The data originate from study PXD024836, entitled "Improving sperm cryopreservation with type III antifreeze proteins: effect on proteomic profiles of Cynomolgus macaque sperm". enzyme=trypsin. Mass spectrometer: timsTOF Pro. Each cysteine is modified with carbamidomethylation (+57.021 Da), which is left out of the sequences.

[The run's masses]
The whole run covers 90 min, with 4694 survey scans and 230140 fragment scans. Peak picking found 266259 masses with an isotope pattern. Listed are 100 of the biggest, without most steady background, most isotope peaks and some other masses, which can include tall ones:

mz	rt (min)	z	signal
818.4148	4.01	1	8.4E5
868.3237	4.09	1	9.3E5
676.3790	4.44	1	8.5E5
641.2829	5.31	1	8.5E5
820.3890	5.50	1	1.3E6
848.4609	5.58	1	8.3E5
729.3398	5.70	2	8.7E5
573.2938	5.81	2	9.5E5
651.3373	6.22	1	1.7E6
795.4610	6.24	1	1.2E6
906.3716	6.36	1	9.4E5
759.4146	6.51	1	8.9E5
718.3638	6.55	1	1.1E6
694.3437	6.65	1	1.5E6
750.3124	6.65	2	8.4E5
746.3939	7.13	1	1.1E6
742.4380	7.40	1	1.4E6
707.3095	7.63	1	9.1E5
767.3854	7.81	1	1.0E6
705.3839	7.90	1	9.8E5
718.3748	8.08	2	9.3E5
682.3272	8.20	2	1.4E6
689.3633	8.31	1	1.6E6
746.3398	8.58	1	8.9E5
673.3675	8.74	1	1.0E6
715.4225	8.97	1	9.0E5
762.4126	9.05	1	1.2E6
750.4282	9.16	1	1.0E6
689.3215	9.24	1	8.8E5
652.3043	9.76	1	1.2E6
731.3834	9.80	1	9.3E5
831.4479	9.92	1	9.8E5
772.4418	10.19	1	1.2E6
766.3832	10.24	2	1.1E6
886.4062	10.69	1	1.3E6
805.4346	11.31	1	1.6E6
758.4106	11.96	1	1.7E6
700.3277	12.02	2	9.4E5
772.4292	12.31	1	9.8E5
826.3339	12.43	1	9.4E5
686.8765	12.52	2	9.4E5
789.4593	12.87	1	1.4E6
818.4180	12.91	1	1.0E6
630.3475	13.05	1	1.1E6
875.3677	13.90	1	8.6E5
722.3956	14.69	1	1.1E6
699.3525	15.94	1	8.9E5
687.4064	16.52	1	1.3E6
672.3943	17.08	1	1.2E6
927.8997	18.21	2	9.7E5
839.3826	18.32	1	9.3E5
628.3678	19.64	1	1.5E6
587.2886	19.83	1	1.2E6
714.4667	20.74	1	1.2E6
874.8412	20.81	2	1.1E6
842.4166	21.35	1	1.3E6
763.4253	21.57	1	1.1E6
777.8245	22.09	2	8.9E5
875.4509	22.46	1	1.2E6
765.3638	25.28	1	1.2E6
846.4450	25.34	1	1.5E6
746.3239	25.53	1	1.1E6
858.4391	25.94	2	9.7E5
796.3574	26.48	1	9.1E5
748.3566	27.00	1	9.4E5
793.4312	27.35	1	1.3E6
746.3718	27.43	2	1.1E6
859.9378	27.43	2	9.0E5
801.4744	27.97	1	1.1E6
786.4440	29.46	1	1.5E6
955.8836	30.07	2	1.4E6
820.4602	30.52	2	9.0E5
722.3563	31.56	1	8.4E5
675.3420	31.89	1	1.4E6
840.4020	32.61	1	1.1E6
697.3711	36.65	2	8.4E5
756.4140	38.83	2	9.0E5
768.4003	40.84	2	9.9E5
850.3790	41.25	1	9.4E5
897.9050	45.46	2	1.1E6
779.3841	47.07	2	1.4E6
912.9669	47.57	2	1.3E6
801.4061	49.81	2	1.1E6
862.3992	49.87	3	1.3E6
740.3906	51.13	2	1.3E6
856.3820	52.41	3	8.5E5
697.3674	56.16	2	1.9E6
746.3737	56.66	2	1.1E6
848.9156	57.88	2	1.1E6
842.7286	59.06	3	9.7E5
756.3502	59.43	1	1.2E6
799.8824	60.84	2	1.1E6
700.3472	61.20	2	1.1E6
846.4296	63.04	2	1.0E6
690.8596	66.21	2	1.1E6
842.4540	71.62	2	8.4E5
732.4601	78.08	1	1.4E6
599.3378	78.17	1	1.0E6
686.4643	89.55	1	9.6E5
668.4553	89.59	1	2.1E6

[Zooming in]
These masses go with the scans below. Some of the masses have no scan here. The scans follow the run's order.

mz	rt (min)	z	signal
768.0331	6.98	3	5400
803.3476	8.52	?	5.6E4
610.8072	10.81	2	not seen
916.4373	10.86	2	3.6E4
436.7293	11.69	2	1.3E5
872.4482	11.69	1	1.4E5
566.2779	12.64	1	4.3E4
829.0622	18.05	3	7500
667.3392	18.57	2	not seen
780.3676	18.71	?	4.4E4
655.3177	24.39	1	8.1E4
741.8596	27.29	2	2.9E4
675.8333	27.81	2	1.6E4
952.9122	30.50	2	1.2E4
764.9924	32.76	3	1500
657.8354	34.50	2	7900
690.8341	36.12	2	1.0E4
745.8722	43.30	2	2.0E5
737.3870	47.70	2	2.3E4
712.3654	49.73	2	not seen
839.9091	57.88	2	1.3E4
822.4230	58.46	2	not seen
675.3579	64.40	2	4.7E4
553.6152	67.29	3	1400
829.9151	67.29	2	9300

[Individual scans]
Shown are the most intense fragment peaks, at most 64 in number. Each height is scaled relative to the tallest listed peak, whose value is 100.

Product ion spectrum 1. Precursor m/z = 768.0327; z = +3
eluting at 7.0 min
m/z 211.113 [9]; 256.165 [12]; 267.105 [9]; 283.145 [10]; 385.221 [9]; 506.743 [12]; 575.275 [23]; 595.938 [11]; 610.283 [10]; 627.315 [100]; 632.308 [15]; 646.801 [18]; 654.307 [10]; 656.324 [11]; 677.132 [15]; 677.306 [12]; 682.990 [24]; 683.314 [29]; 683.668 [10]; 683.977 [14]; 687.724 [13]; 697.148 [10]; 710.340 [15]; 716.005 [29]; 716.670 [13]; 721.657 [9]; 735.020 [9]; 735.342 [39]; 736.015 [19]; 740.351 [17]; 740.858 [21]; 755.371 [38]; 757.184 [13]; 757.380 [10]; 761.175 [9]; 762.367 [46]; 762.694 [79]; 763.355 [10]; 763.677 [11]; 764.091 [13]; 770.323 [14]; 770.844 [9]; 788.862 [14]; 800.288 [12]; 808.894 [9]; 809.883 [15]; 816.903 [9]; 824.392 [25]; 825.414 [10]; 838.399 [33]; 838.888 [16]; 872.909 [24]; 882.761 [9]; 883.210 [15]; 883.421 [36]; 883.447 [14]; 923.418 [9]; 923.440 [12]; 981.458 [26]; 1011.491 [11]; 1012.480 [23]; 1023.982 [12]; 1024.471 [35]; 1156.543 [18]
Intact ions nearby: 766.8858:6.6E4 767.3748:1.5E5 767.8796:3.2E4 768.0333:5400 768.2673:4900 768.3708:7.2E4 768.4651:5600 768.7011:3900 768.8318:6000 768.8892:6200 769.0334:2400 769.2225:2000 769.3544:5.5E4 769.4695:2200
Fragment ions: b(3) at 256.165, y(6)-NH3 at 610.283, y(6) at 627.315, y(18)(3+) at 682.990, b(13)(2+) at 710.340, y(19)(3+) at 716.005, y(20)(3+) at 735.020, y(13)(2+) at 740.351, y(13)(2+)+i at 740.858, y(7) at 755.371, p-NH3(3+) at 762.367, y(14)(2+) at 808.894, b(15)(2+) at 838.399, y(15)(2+) at 872.909, y(8) at 883.447, y(16)(2+) at 923.440, y(9) at 1011.491, y(18)(2+) at 1023.982
Best match: VGVSNTQHSIMHQQQPGNSPR - 90%

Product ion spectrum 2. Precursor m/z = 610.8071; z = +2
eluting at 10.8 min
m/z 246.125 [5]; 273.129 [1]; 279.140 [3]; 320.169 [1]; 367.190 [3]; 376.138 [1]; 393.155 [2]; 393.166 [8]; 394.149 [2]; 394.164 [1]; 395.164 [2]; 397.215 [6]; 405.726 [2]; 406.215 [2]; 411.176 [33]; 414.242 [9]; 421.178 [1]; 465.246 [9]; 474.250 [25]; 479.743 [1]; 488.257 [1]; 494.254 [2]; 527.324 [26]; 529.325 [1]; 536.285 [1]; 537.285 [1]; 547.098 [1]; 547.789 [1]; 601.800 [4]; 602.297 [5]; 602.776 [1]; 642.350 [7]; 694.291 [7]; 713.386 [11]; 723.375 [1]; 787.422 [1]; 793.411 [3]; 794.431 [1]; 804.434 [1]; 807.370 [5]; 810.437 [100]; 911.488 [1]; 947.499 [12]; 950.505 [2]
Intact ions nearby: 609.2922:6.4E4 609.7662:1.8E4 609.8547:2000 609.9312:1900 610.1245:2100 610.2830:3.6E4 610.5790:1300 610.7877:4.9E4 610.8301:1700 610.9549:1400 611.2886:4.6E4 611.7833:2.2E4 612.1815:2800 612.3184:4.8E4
Fragment ions: a(2) at 246.125, b(3)-H2O at 393.166, y(4)-NH3 at 397.215, y(8)(2+) at 405.726, b(3) at 411.176, y(4) at 414.242, int. HPAD at 421.178, y(9)-H2O(2+) at 465.246, y(9)(2+) at 474.250, int. PADIP at 494.254, y(5) at 527.324, p-H2O(2+) at 601.800, p-NH3(2+) at 602.297, y(6) at 642.350, b(6) at 694.291, y(7) at 713.386, y(8)-NH3 at 793.411, b(7) at 807.370, y(8) at 810.437, y(9) at 947.499
Best match: CIHPADIPAAR - 99%

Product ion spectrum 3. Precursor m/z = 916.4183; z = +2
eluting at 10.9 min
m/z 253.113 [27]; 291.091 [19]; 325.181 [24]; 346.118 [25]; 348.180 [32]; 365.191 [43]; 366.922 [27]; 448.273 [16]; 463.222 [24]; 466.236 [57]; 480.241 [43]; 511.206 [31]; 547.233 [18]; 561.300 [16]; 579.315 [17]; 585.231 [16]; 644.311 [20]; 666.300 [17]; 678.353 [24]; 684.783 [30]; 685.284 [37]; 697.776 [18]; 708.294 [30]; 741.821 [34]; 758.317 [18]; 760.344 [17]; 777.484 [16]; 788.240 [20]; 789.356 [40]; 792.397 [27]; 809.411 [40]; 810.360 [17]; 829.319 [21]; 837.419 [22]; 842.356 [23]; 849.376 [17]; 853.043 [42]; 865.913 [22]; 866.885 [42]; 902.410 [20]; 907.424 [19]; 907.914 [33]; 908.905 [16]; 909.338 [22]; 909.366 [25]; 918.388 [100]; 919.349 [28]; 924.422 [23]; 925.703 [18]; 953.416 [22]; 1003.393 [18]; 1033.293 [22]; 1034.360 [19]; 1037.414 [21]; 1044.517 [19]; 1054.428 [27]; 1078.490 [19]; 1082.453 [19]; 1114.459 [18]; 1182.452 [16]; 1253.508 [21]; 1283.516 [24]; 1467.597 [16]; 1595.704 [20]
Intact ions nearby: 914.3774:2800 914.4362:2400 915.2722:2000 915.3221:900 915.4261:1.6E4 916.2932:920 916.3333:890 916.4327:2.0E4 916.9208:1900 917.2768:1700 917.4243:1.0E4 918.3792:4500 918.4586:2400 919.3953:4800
Fragment ions: int. TED at 346.118, b(3) at 365.191, y(4) at 448.273, b(4) at 466.236, b(5)-H2O at 561.300, b(5) at 579.315, y(6) at 678.353, y(14)-H2O(2+) at 789.356, b(7)-NH3 at 792.397, b(7) at 809.411, y(15)(2+) at 866.885, p-H2O(2+) at 907.424, p-NH3(2+) at 907.914, b(8) at 924.422, y(11) at 1253.508, b(11) at 1283.516, b(13)-H2O at 1467.597, y(14) at 1595.704
Best match: VHQTITEDDDETTLSK - 99%

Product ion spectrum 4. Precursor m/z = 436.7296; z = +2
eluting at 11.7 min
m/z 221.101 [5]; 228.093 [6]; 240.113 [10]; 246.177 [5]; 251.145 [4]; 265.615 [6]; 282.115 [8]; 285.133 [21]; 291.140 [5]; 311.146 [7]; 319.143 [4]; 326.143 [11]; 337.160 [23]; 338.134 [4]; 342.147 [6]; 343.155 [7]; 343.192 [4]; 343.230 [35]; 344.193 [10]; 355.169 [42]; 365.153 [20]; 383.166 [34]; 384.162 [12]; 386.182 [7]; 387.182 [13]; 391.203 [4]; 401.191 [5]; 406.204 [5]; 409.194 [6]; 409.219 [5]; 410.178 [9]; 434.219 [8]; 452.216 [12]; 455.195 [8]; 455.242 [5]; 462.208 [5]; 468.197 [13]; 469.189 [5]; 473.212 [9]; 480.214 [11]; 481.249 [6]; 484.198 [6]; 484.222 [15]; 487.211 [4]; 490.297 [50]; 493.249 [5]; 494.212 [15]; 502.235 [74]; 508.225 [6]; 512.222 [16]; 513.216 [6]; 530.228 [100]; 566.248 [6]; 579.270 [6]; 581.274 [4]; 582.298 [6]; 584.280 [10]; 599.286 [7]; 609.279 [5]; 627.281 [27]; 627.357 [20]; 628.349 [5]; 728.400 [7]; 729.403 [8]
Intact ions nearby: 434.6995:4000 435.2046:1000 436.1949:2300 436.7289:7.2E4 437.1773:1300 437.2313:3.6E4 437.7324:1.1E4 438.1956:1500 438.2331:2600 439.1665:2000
Fragment ions: b(3)-H2O at 228.093, y(2) at 246.177, b(5)(2+) at 265.615, int. STH at 326.143, y(3) at 343.230, int. FPV at 344.193, a(4) at 355.169, b(4)-H2O at 365.153, b(4) at 383.166, int. STHF at 473.212, int. HFPV at 481.249, y(4) at 490.297, a(5) at 502.235, b(5)-H2O at 512.222, b(5) at 530.228, a(6) at 599.286, b(6)-H2O at 609.279, b(6) at 627.281, y(5) at 627.357, y(6) at 728.400
Best match: GSTHFPVK - 99%

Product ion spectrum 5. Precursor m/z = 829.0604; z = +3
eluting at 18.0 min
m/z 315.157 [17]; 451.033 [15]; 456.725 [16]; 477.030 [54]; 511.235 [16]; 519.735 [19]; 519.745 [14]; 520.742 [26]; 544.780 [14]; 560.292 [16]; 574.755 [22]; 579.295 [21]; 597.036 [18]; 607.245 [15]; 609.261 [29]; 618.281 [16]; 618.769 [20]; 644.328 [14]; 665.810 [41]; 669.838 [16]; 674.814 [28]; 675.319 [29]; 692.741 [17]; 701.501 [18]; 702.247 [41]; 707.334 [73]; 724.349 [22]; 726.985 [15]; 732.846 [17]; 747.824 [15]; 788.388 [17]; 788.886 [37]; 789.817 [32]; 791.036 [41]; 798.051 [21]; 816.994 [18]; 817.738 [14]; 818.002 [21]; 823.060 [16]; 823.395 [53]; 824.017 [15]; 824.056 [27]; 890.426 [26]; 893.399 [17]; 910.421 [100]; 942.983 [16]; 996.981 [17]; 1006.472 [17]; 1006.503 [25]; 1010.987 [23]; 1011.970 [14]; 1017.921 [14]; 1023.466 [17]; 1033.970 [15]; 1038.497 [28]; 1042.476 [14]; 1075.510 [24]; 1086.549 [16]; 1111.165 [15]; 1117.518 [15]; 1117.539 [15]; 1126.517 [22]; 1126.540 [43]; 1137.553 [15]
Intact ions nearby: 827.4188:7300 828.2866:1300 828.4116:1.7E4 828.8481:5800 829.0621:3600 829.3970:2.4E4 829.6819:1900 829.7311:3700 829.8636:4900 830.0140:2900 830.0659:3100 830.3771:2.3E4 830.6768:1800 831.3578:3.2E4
Fragment ions: y(9)-NH3(2+) at 511.235, y(9)(2+) at 519.745, b(5)-H2O at 560.292, b(10)(2+) at 574.755, b(11)-H2O(2+) at 609.261, b(11)(2+) at 618.281, b(12)-H2O(2+) at 665.810, b(12)(2+) at 674.814, b(12)(2+)+i at 675.319, b(6) at 707.334, b(13)(2+) at 724.349, b(14)(2+) at 788.388, p-H2O(3+) at 823.060, p-NH3(3+) at 823.395, y(8)-NH3 at 893.399, y(8) at 910.421, y(18)(2+) at 1010.987, y(9) at 1038.497, y(19)(2+) at 1075.510, y(20)-NH3(2+) at 1117.539, y(10) at 1137.553
Best match: PHTELEPTQDSLVQPESHAQNK - 85%

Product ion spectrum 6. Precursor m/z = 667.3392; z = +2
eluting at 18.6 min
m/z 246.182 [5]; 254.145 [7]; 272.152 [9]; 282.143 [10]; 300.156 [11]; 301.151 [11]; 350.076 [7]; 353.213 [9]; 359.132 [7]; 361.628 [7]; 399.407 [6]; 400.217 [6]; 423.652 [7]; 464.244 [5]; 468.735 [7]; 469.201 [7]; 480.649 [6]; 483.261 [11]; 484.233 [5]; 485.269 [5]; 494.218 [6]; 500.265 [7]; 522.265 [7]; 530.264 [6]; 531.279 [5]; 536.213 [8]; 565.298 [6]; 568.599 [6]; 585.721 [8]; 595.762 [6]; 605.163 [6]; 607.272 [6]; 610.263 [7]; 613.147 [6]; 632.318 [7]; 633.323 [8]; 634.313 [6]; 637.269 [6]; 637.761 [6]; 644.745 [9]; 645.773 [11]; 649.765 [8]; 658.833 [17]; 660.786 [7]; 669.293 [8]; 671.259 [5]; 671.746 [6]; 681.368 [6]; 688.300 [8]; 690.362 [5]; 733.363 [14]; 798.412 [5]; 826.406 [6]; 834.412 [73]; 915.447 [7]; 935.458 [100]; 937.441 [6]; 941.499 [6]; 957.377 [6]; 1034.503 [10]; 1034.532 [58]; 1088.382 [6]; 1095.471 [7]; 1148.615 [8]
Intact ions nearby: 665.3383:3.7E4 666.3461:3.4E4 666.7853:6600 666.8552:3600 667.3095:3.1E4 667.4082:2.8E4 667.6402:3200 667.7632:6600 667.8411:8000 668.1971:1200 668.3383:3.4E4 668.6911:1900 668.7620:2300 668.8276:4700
Fragment ions: y(2) at 246.182, b(3)-H2O at 282.143, b(3) at 300.156, y(4)-H2O at 485.269, b(5) at 500.265, y(10)-H2O(2+) at 565.298, y(5) at 632.318, p-NH3(2+) at 658.833, y(6) at 733.363, y(7) at 834.412, y(8) at 935.458, y(9) at 1034.532
Best match: EGIVTTTEQEVK - 99%

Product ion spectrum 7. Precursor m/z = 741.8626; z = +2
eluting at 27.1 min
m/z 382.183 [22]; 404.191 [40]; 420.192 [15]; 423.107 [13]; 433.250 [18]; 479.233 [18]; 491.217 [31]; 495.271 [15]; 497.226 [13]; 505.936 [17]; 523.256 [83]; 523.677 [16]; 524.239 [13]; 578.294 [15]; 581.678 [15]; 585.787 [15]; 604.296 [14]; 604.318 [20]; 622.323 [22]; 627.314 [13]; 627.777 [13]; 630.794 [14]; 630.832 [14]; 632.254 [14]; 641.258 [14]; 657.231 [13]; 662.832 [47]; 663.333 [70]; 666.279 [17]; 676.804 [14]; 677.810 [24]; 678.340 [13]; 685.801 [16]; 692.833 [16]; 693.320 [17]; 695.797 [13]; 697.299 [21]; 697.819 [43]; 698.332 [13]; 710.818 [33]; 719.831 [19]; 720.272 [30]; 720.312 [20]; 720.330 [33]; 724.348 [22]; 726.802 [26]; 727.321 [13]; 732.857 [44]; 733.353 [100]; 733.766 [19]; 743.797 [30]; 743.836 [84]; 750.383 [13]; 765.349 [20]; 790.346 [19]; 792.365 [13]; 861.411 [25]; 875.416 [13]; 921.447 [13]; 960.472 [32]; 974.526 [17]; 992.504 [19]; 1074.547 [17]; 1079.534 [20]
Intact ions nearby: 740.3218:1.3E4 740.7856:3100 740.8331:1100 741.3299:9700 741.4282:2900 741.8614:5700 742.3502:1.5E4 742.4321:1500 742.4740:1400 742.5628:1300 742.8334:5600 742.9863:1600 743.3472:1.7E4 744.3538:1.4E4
Fragment ions: y(3) at 404.191, y(4) at 491.217, b(5) at 523.256, y(10)-NH3(2+) at 585.787, b(6)-H2O at 604.318, b(6) at 622.323, y(11)(2+) at 662.832, y(11)(2+)+i at 663.333, p-H2O(2+) at 732.857, y(6) at 733.353, b(7) at 750.383, y(7) at 861.411, y(8) at 960.472, b(9) at 992.504, b(10) at 1079.534
Best match: TGHNIVQELSPCK - 99%

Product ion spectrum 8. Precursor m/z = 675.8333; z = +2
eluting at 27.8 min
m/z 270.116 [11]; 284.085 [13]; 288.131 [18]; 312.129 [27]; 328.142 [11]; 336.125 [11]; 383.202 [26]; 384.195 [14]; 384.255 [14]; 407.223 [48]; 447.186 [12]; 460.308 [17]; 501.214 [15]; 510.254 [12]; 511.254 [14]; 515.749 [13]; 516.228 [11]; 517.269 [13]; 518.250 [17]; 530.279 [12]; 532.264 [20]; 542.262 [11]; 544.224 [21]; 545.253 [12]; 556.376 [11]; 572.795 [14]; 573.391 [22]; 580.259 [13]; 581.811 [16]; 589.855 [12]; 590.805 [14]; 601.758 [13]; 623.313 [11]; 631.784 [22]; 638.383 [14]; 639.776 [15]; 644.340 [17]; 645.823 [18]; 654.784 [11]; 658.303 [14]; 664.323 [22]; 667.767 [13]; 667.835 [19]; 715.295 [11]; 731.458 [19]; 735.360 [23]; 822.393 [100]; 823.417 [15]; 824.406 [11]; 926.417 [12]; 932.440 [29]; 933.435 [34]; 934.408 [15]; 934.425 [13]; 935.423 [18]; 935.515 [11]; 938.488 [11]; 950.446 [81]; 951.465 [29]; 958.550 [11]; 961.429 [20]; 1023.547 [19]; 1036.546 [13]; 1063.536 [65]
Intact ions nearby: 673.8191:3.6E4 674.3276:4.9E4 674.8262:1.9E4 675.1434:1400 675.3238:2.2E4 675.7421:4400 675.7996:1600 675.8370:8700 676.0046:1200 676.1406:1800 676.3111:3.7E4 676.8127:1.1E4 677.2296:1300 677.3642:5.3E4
Fragment ions: b(2) at 288.131, b(3)-H2O at 383.202, y(3) at 407.223, y(4)-H2O at 517.269, y(4)-NH3 at 518.250, y(9)(2+) at 532.264, y(5) at 664.323, y(6) at 735.360, y(7) at 822.393, y(8)-H2O at 932.440, y(8) at 950.446, y(9) at 1063.536
Best match: WTIQSAEQPYK - 99%

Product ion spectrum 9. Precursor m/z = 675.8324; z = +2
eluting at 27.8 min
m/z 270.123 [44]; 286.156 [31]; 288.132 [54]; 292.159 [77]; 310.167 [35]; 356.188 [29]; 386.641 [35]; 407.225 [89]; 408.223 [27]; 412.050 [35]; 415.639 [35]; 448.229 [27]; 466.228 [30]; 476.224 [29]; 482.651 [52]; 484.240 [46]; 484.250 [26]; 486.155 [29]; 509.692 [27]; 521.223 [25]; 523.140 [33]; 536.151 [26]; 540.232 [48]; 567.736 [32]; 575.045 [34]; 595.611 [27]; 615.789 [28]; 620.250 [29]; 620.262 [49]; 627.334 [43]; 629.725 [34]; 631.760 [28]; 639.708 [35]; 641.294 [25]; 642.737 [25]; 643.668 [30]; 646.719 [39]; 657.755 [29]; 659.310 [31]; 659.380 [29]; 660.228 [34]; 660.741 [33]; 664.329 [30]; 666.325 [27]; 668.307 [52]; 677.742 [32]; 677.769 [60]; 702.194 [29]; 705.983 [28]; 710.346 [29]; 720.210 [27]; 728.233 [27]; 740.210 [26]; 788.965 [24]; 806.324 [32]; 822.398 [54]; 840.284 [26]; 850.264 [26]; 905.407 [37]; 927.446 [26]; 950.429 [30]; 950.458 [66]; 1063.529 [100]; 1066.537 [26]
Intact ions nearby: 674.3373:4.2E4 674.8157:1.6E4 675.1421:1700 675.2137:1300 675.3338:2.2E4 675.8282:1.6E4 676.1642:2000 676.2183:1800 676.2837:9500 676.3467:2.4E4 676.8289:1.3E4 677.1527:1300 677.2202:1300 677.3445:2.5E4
Same precursor as scan 8 and at about the same time. Recurring here: scan 8's b(2), y(3), y(5), y(7), y(8) and y(9).
Fragment ions: b(2)-H2O at 270.123, b(2) at 288.132, y(3) at 407.225, y(5) at 664.329, y(7) at 822.398, y(8) at 950.458, y(9) at 1063.529
Best match: WTIQSAEQPYK - 99%

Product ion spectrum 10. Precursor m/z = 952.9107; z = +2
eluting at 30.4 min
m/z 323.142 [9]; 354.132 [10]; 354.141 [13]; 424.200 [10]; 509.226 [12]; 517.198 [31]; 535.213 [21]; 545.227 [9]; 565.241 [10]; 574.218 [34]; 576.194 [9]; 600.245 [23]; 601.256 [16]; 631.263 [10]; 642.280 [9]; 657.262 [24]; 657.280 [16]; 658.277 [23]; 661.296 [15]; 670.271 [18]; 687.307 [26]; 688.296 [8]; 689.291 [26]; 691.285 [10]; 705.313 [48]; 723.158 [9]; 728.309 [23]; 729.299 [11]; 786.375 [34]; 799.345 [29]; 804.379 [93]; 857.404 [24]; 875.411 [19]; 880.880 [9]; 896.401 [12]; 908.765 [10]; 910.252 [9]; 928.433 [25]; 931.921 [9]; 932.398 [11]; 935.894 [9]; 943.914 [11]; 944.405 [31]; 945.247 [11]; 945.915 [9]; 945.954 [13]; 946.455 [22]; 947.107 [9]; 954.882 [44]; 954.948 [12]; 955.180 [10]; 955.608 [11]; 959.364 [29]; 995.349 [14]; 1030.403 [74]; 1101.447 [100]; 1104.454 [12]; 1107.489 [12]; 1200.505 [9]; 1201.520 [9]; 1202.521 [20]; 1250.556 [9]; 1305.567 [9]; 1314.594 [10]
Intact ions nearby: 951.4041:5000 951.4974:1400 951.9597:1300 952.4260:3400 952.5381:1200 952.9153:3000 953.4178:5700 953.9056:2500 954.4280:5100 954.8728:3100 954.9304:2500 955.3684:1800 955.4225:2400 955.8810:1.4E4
Fragment ions: int. QGH at 323.142, b(4)-H2O at 354.141, b(5)-H2O at 517.198, b(5) at 535.213, b(6)-H2O at 574.218, y(6) at 600.245, y(7) at 657.280, b(7)-H2O at 687.307, b(7)-NH3 at 688.296, b(7) at 705.313, y(8) at 728.309, b(8)-H2O at 786.375, y(9) at 799.345, b(8) at 804.379, b(9)-H2O at 857.404, b(9) at 875.411, b(10)-H2O at 928.433, p-H2O(2+) at 943.914, p-NH3(2+) at 944.405, b(10) at 946.455, y(10) at 959.364, y(11) at 1030.403, y(12) at 1101.447, y(13) at 1200.505, b(14) at 1305.567
Best match: EGGQYGLVAACAAGGQGHAM - 90%

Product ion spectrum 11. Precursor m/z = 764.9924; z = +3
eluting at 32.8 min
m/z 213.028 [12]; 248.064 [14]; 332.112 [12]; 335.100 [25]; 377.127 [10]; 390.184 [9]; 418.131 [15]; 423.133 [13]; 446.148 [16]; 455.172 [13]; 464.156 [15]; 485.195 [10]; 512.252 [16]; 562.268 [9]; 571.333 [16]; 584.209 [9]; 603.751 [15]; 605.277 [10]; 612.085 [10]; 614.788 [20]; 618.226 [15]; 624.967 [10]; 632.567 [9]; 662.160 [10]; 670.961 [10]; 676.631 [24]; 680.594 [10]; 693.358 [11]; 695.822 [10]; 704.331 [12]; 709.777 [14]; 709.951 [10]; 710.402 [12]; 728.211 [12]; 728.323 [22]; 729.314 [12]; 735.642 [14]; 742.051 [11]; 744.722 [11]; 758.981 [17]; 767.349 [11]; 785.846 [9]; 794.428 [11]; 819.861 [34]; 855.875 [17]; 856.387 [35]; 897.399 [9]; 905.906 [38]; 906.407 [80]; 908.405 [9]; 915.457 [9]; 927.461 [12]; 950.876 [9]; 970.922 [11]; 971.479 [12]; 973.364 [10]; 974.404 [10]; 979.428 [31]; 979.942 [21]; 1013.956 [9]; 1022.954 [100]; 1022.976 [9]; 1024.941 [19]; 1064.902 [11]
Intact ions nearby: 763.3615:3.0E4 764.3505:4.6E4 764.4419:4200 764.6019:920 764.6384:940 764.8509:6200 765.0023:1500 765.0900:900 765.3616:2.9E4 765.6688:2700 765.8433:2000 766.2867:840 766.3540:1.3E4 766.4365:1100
Fragment ions: b(3) at 335.100, b(4)-H2O at 464.156, y(12)-NH3(2+) at 695.822, y(12)(2+) at 704.331, p-NH3(3+) at 758.981, y(14)(2+) at 819.861, y(16)-NH3(2+) at 897.399, y(16)(2+) at 905.906, y(16)(2+)+i at 906.407, y(17)-NH3(2+) at 970.922, y(18)-H2O(2+) at 1013.956, y(18)(2+) at 1022.954
Best match: SCSFTAACCSHFSSVLTQNK with an M+1 precursor - 85%

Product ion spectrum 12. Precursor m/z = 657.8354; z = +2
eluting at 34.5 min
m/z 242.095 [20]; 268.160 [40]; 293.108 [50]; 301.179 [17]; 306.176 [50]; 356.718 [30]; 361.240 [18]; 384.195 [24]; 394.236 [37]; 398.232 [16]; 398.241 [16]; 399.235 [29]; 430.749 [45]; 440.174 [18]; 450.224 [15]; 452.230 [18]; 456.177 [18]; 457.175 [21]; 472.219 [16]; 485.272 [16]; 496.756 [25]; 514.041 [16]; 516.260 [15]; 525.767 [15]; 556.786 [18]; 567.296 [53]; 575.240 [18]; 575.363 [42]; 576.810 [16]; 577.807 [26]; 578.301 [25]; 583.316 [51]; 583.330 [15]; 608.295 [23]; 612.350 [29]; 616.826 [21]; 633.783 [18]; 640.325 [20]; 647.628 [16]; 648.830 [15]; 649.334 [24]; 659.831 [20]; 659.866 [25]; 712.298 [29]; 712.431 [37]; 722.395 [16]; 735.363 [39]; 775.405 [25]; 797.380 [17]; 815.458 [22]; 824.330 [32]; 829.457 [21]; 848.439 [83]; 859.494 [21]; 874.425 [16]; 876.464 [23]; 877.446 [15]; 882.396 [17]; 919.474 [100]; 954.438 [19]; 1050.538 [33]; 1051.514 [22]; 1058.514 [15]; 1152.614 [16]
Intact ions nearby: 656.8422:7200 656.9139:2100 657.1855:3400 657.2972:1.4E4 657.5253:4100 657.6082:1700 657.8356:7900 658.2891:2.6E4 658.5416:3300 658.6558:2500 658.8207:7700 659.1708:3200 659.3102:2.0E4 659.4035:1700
Fragment ions: b(2) at 293.108, y(6)(2+) at 356.718, y(3) at 361.240, b(3) at 456.177, y(9)-H2O(2+) at 567.296, y(5) at 575.363, p-H2O(2+) at 648.830, p-NH3(2+) at 649.334, y(6) at 712.431, y(7) at 859.494, b(7) at 954.438
Best match: YEYFHTLLTK - 90%

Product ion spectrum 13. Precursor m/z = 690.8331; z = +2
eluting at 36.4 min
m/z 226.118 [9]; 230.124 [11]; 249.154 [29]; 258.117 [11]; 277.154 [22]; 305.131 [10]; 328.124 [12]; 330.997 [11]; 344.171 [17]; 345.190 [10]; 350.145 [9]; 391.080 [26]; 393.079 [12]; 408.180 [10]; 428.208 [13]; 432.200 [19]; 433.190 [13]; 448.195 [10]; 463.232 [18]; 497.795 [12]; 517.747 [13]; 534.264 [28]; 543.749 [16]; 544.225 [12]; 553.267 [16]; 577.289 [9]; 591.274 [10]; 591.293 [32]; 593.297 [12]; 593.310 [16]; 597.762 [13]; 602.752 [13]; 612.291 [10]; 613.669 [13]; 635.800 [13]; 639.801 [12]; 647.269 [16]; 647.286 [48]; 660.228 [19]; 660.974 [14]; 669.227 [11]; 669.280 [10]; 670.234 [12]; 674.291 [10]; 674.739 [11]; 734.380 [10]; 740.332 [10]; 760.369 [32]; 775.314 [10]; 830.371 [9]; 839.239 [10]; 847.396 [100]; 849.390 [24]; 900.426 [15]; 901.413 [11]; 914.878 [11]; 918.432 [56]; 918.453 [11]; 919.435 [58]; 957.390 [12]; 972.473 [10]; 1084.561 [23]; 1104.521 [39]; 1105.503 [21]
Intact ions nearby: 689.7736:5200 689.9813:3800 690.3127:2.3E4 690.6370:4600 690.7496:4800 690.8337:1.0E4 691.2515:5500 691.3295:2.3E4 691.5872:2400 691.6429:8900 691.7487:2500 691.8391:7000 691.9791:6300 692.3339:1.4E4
Fragment ions: a(2) at 249.154, b(2) at 277.154, y(3) at 432.200, b(3) at 463.232, b(4) at 534.264, y(9)-H2O(2+) at 543.749, y(5) at 647.286, b(6) at 734.380, y(6) at 760.369, y(7)-NH3 at 830.371, y(7) at 847.396, y(8)-H2O at 900.426, y(8)-NH3 at 901.413, y(8) at 918.453, y(9) at 1104.521
Best match: IYWASLSQCPR - 99%

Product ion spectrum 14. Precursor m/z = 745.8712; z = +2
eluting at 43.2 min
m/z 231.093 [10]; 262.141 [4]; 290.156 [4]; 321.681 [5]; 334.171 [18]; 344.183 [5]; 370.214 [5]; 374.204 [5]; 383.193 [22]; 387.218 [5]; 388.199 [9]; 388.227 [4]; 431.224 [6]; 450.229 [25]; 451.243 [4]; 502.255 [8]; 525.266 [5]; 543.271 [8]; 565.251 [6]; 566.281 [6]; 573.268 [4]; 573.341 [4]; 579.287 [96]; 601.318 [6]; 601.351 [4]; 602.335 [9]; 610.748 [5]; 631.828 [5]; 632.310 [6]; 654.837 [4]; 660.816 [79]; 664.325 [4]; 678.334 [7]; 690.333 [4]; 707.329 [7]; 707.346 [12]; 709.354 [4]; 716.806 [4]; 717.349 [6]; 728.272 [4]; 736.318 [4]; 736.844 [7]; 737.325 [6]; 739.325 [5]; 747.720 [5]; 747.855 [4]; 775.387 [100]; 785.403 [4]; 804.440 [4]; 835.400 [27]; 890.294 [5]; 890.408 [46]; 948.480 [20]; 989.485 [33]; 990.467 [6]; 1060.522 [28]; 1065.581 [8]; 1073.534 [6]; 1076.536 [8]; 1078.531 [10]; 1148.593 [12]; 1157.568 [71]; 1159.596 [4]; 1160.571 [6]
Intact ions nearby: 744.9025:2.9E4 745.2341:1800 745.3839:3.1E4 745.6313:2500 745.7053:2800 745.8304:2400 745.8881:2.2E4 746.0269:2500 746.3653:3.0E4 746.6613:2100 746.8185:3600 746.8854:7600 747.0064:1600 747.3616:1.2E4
Fragment ions: b(3) at 334.171, int. IYP at 374.204, y(7)(2+) at 388.199, b(4) at 431.224, y(4) at 450.229, b(5) at 502.255, y(5) at 565.251, y(11)(2+) at 579.287, y(12)(2+) at 660.816, y(6) at 678.334, y(13)(2+) at 717.349, y(7) at 775.387, y(8) at 890.408, y(9) at 989.485, y(10) at 1060.522, y(11) at 1157.568
Best match: GIYPAVDPLDSTSR - 99%

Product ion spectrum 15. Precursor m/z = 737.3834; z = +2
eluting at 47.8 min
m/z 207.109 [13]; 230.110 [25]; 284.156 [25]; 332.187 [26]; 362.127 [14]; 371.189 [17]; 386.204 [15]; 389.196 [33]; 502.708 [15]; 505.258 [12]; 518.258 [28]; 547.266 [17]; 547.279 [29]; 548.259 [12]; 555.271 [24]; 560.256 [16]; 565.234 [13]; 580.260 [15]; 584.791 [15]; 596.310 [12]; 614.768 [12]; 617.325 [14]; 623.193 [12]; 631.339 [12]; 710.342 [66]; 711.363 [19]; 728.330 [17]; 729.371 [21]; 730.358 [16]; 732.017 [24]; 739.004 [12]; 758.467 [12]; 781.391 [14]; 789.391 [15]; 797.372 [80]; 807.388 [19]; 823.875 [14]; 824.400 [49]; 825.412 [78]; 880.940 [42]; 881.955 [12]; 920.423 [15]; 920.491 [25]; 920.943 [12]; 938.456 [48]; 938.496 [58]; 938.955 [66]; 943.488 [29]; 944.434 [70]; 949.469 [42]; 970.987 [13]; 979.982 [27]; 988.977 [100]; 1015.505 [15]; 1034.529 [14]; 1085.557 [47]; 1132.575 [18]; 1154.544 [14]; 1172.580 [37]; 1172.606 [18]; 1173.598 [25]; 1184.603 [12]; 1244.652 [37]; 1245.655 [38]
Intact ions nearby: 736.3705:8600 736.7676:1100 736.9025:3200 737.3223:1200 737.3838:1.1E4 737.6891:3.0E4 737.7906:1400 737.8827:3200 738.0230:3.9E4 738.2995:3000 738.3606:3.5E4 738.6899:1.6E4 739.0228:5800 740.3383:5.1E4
Fragment ions: y(2) at 230.110, b(3)-H2O at 284.156, b(4)-H2O at 371.189, b(4) at 389.196, b(5)-H2O at 518.258, y(5) at 555.271, b(6)-H2O at 631.339, y(6) at 711.363, y(7)-H2O at 807.388, y(7) at 825.412, y(8)-H2O at 920.491, y(8) at 938.496, y(9) at 1085.557, y(10) at 1172.606, b(11) at 1244.652, b(11)+i at 1245.655
Best match: TSLSFLNRPDLPN - 99%

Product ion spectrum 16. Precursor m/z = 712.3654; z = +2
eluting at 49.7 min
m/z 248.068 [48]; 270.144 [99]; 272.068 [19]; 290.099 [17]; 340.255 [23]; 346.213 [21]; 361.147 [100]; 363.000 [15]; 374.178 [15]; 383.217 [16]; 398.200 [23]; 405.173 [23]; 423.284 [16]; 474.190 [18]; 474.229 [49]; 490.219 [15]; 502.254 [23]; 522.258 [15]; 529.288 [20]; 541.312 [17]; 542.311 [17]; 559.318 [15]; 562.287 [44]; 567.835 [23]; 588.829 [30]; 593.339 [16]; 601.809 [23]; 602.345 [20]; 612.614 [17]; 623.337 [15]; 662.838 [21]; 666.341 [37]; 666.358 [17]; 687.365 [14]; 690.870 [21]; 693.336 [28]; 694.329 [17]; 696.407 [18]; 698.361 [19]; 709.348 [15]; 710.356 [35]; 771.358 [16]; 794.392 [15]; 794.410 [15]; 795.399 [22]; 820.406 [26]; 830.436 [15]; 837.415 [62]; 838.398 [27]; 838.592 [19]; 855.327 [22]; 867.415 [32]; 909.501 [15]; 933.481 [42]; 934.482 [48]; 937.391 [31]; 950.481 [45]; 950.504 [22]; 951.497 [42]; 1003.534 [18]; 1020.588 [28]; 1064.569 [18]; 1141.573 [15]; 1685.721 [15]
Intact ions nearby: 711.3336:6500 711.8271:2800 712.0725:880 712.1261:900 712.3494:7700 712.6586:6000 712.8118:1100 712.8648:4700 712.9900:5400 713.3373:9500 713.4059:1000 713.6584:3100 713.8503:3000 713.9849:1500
Fragment ions: b(2) at 248.068, int. LLL at 340.255, y(2) at 346.213, b(3) at 361.147, b(4) at 474.229, y(4) at 562.287, y(9)(2+) at 588.829, b(6)-NH3 at 698.361, y(5) at 709.348, y(6)-NH3 at 820.406, y(6) at 837.415, y(7)-NH3 at 933.481, y(7)-NH3+i at 934.482, y(7) at 950.504
Best match: SCLLLQFTDK[+43.0058]R - 90%

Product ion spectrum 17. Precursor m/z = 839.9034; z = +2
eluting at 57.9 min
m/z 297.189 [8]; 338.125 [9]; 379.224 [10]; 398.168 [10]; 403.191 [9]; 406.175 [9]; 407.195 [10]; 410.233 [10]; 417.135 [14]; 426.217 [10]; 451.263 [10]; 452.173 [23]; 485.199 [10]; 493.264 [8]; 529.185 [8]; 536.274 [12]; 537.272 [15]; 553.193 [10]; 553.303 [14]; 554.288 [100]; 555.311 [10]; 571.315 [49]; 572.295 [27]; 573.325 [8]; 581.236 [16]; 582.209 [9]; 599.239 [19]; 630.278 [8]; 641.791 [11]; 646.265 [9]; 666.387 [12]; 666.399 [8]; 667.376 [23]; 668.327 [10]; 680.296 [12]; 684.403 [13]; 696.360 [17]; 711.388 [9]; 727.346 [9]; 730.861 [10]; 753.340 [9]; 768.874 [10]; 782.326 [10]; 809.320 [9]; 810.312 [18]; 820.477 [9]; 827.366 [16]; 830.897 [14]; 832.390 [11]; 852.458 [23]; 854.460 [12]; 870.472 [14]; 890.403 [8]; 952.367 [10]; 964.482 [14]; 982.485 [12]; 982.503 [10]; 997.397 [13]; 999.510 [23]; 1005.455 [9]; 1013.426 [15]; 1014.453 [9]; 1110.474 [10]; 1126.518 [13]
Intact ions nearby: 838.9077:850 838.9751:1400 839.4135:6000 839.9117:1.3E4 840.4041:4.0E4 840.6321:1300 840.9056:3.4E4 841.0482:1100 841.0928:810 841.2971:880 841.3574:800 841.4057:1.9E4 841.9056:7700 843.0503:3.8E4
Fragment ions: none made
Best match: unassigned

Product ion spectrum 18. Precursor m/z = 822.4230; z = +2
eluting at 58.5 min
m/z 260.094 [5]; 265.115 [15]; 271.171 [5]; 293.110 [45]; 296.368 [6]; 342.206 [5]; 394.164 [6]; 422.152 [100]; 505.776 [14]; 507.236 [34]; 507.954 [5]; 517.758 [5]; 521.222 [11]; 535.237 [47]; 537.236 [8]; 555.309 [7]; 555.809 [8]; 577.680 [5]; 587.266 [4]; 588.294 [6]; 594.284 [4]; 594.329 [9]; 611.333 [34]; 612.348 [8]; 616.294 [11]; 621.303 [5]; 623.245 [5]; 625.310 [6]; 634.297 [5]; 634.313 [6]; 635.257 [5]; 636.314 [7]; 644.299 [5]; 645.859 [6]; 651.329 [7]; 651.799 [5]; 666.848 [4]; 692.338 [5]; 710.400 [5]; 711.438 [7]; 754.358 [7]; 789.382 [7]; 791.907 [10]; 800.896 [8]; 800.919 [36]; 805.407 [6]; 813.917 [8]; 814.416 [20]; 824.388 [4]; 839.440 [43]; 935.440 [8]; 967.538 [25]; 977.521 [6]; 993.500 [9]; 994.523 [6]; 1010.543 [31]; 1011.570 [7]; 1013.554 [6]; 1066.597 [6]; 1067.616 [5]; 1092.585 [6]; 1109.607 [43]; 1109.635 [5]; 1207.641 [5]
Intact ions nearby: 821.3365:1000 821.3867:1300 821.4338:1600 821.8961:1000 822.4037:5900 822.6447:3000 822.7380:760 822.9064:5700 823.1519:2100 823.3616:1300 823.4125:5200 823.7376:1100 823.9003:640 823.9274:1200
Fragment ions: a(2) at 265.115, b(2) at 293.110, a(3) at 394.164, b(3) at 422.152, y(8)(2+) at 505.776, b(4) at 535.237, y(9)(2+) at 555.309, y(9)(2+)+i at 555.809, y(5) at 611.333, b(5)-H2O at 616.294, b(5) at 634.313, y(6) at 710.400, b(6) at 805.407, p-NH3(2+) at 813.917, y(7) at 839.440, y(8)-NH3 at 993.500, y(8) at 1010.543, y(9)-NH3 at 1092.585, y(9) at 1109.607
Best match: YEEIVK[+43.0058]EVSTYIK - 90%

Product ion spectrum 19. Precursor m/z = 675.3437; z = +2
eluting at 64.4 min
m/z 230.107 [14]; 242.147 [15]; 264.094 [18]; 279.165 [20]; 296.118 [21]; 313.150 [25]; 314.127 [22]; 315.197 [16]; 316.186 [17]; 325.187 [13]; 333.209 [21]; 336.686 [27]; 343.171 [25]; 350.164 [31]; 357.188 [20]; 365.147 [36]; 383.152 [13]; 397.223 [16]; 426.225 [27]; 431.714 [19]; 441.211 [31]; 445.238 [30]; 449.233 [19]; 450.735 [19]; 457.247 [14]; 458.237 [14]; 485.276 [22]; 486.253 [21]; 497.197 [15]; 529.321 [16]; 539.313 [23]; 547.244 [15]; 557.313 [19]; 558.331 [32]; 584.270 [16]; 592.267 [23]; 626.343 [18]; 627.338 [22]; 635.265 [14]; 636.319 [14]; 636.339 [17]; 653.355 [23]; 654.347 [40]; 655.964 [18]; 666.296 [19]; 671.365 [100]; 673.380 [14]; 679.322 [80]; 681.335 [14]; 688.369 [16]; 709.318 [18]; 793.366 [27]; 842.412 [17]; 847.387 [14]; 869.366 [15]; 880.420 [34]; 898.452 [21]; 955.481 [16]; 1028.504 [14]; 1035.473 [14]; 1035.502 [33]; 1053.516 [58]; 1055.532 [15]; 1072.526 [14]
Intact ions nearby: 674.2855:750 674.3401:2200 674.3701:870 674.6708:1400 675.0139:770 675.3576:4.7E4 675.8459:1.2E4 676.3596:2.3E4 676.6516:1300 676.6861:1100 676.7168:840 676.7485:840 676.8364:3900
Fragment ions: y(2) at 279.165, b(3) at 316.186, b(4)-H2O at 426.225, b(5)-H2O at 539.313, b(6)-H2O at 653.355, b(6)-NH3 at 654.347, b(6) at 671.365, y(6) at 679.322, y(7) at 793.366, b(10)-H2O at 1053.516
Best match: TLTQLNPESSLF - 80%

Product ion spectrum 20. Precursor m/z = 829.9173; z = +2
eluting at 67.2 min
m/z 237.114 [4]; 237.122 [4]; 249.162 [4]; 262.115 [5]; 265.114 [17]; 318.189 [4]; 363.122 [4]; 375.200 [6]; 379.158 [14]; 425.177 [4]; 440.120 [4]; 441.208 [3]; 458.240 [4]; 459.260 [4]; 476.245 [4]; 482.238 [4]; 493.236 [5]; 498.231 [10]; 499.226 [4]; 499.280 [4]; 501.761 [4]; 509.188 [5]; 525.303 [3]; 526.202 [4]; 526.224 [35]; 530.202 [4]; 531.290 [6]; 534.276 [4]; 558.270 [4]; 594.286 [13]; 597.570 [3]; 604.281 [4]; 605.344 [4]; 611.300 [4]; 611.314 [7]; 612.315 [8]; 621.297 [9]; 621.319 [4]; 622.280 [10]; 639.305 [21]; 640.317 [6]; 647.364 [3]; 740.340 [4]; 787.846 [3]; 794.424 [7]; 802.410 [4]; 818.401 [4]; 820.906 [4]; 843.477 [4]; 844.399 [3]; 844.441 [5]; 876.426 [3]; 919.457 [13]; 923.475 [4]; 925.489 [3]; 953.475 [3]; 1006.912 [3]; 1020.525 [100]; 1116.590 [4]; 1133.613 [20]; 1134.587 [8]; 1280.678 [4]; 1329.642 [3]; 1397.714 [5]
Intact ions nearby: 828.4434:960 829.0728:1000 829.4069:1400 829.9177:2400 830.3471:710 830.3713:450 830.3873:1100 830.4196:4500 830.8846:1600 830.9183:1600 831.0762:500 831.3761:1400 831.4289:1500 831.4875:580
Fragment ions: a(2) at 237.122, int. NF at 262.115, b(2) at 265.114, int. NFL at 375.200, b(3) at 379.158, int. YNF at 425.177, a(4) at 498.231, y(9)-H2O(2+) at 501.761, b(4) at 526.224, y(5) at 534.276, a(5) at 611.314, b(5)-H2O at 621.297, b(5)-NH3 at 622.280, b(5) at 639.305, y(6) at 647.364, y(7) at 794.424, p-H2O(2+) at 820.906, y(8) at 923.475, y(9) at 1020.525, y(10)-NH3 at 1116.590, y(10) at 1133.613, y(11) at 1280.678
Best match: TYNFLPEFLASTQK - 90%

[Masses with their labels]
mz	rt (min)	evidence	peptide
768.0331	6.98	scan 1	VGVSNTQHSIMHQQQPGNSPR
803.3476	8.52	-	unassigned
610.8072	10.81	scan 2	CIHPADIPAAR
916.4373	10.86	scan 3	VHQTITEDDDETTLSK
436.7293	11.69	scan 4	GSTHFPVK
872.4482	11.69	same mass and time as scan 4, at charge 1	GSTHFPVK
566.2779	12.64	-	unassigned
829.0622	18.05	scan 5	PHTELEPTQDSLVQPESHAQNK
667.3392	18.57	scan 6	EGIVTTTEQEVK
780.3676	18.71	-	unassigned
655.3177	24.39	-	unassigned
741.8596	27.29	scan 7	TGHNIVQELSPCK
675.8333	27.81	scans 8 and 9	WTIQSAEQPYK
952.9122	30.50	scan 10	EGGQYGLVAACAAGGQGHAM
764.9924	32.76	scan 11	SCSFTAACCSHFSSVLTQNK with an M+1 precursor
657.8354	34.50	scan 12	YEYFHTLLTK
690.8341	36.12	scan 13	IYWASLSQCPR
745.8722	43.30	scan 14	GIYPAVDPLDSTSR
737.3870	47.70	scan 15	TSLSFLNRPDLPN
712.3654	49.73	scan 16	SCLLLQFTDK[+43.0058]R
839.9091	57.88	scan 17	unassigned
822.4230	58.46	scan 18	YEEIVK[+43.0058]EVSTYIK
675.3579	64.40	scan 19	TLTQLNPESSLF (uncertain)
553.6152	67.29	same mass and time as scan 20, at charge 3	TYNFLPEFLASTQK
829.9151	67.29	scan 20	TYNFLPEFLASTQK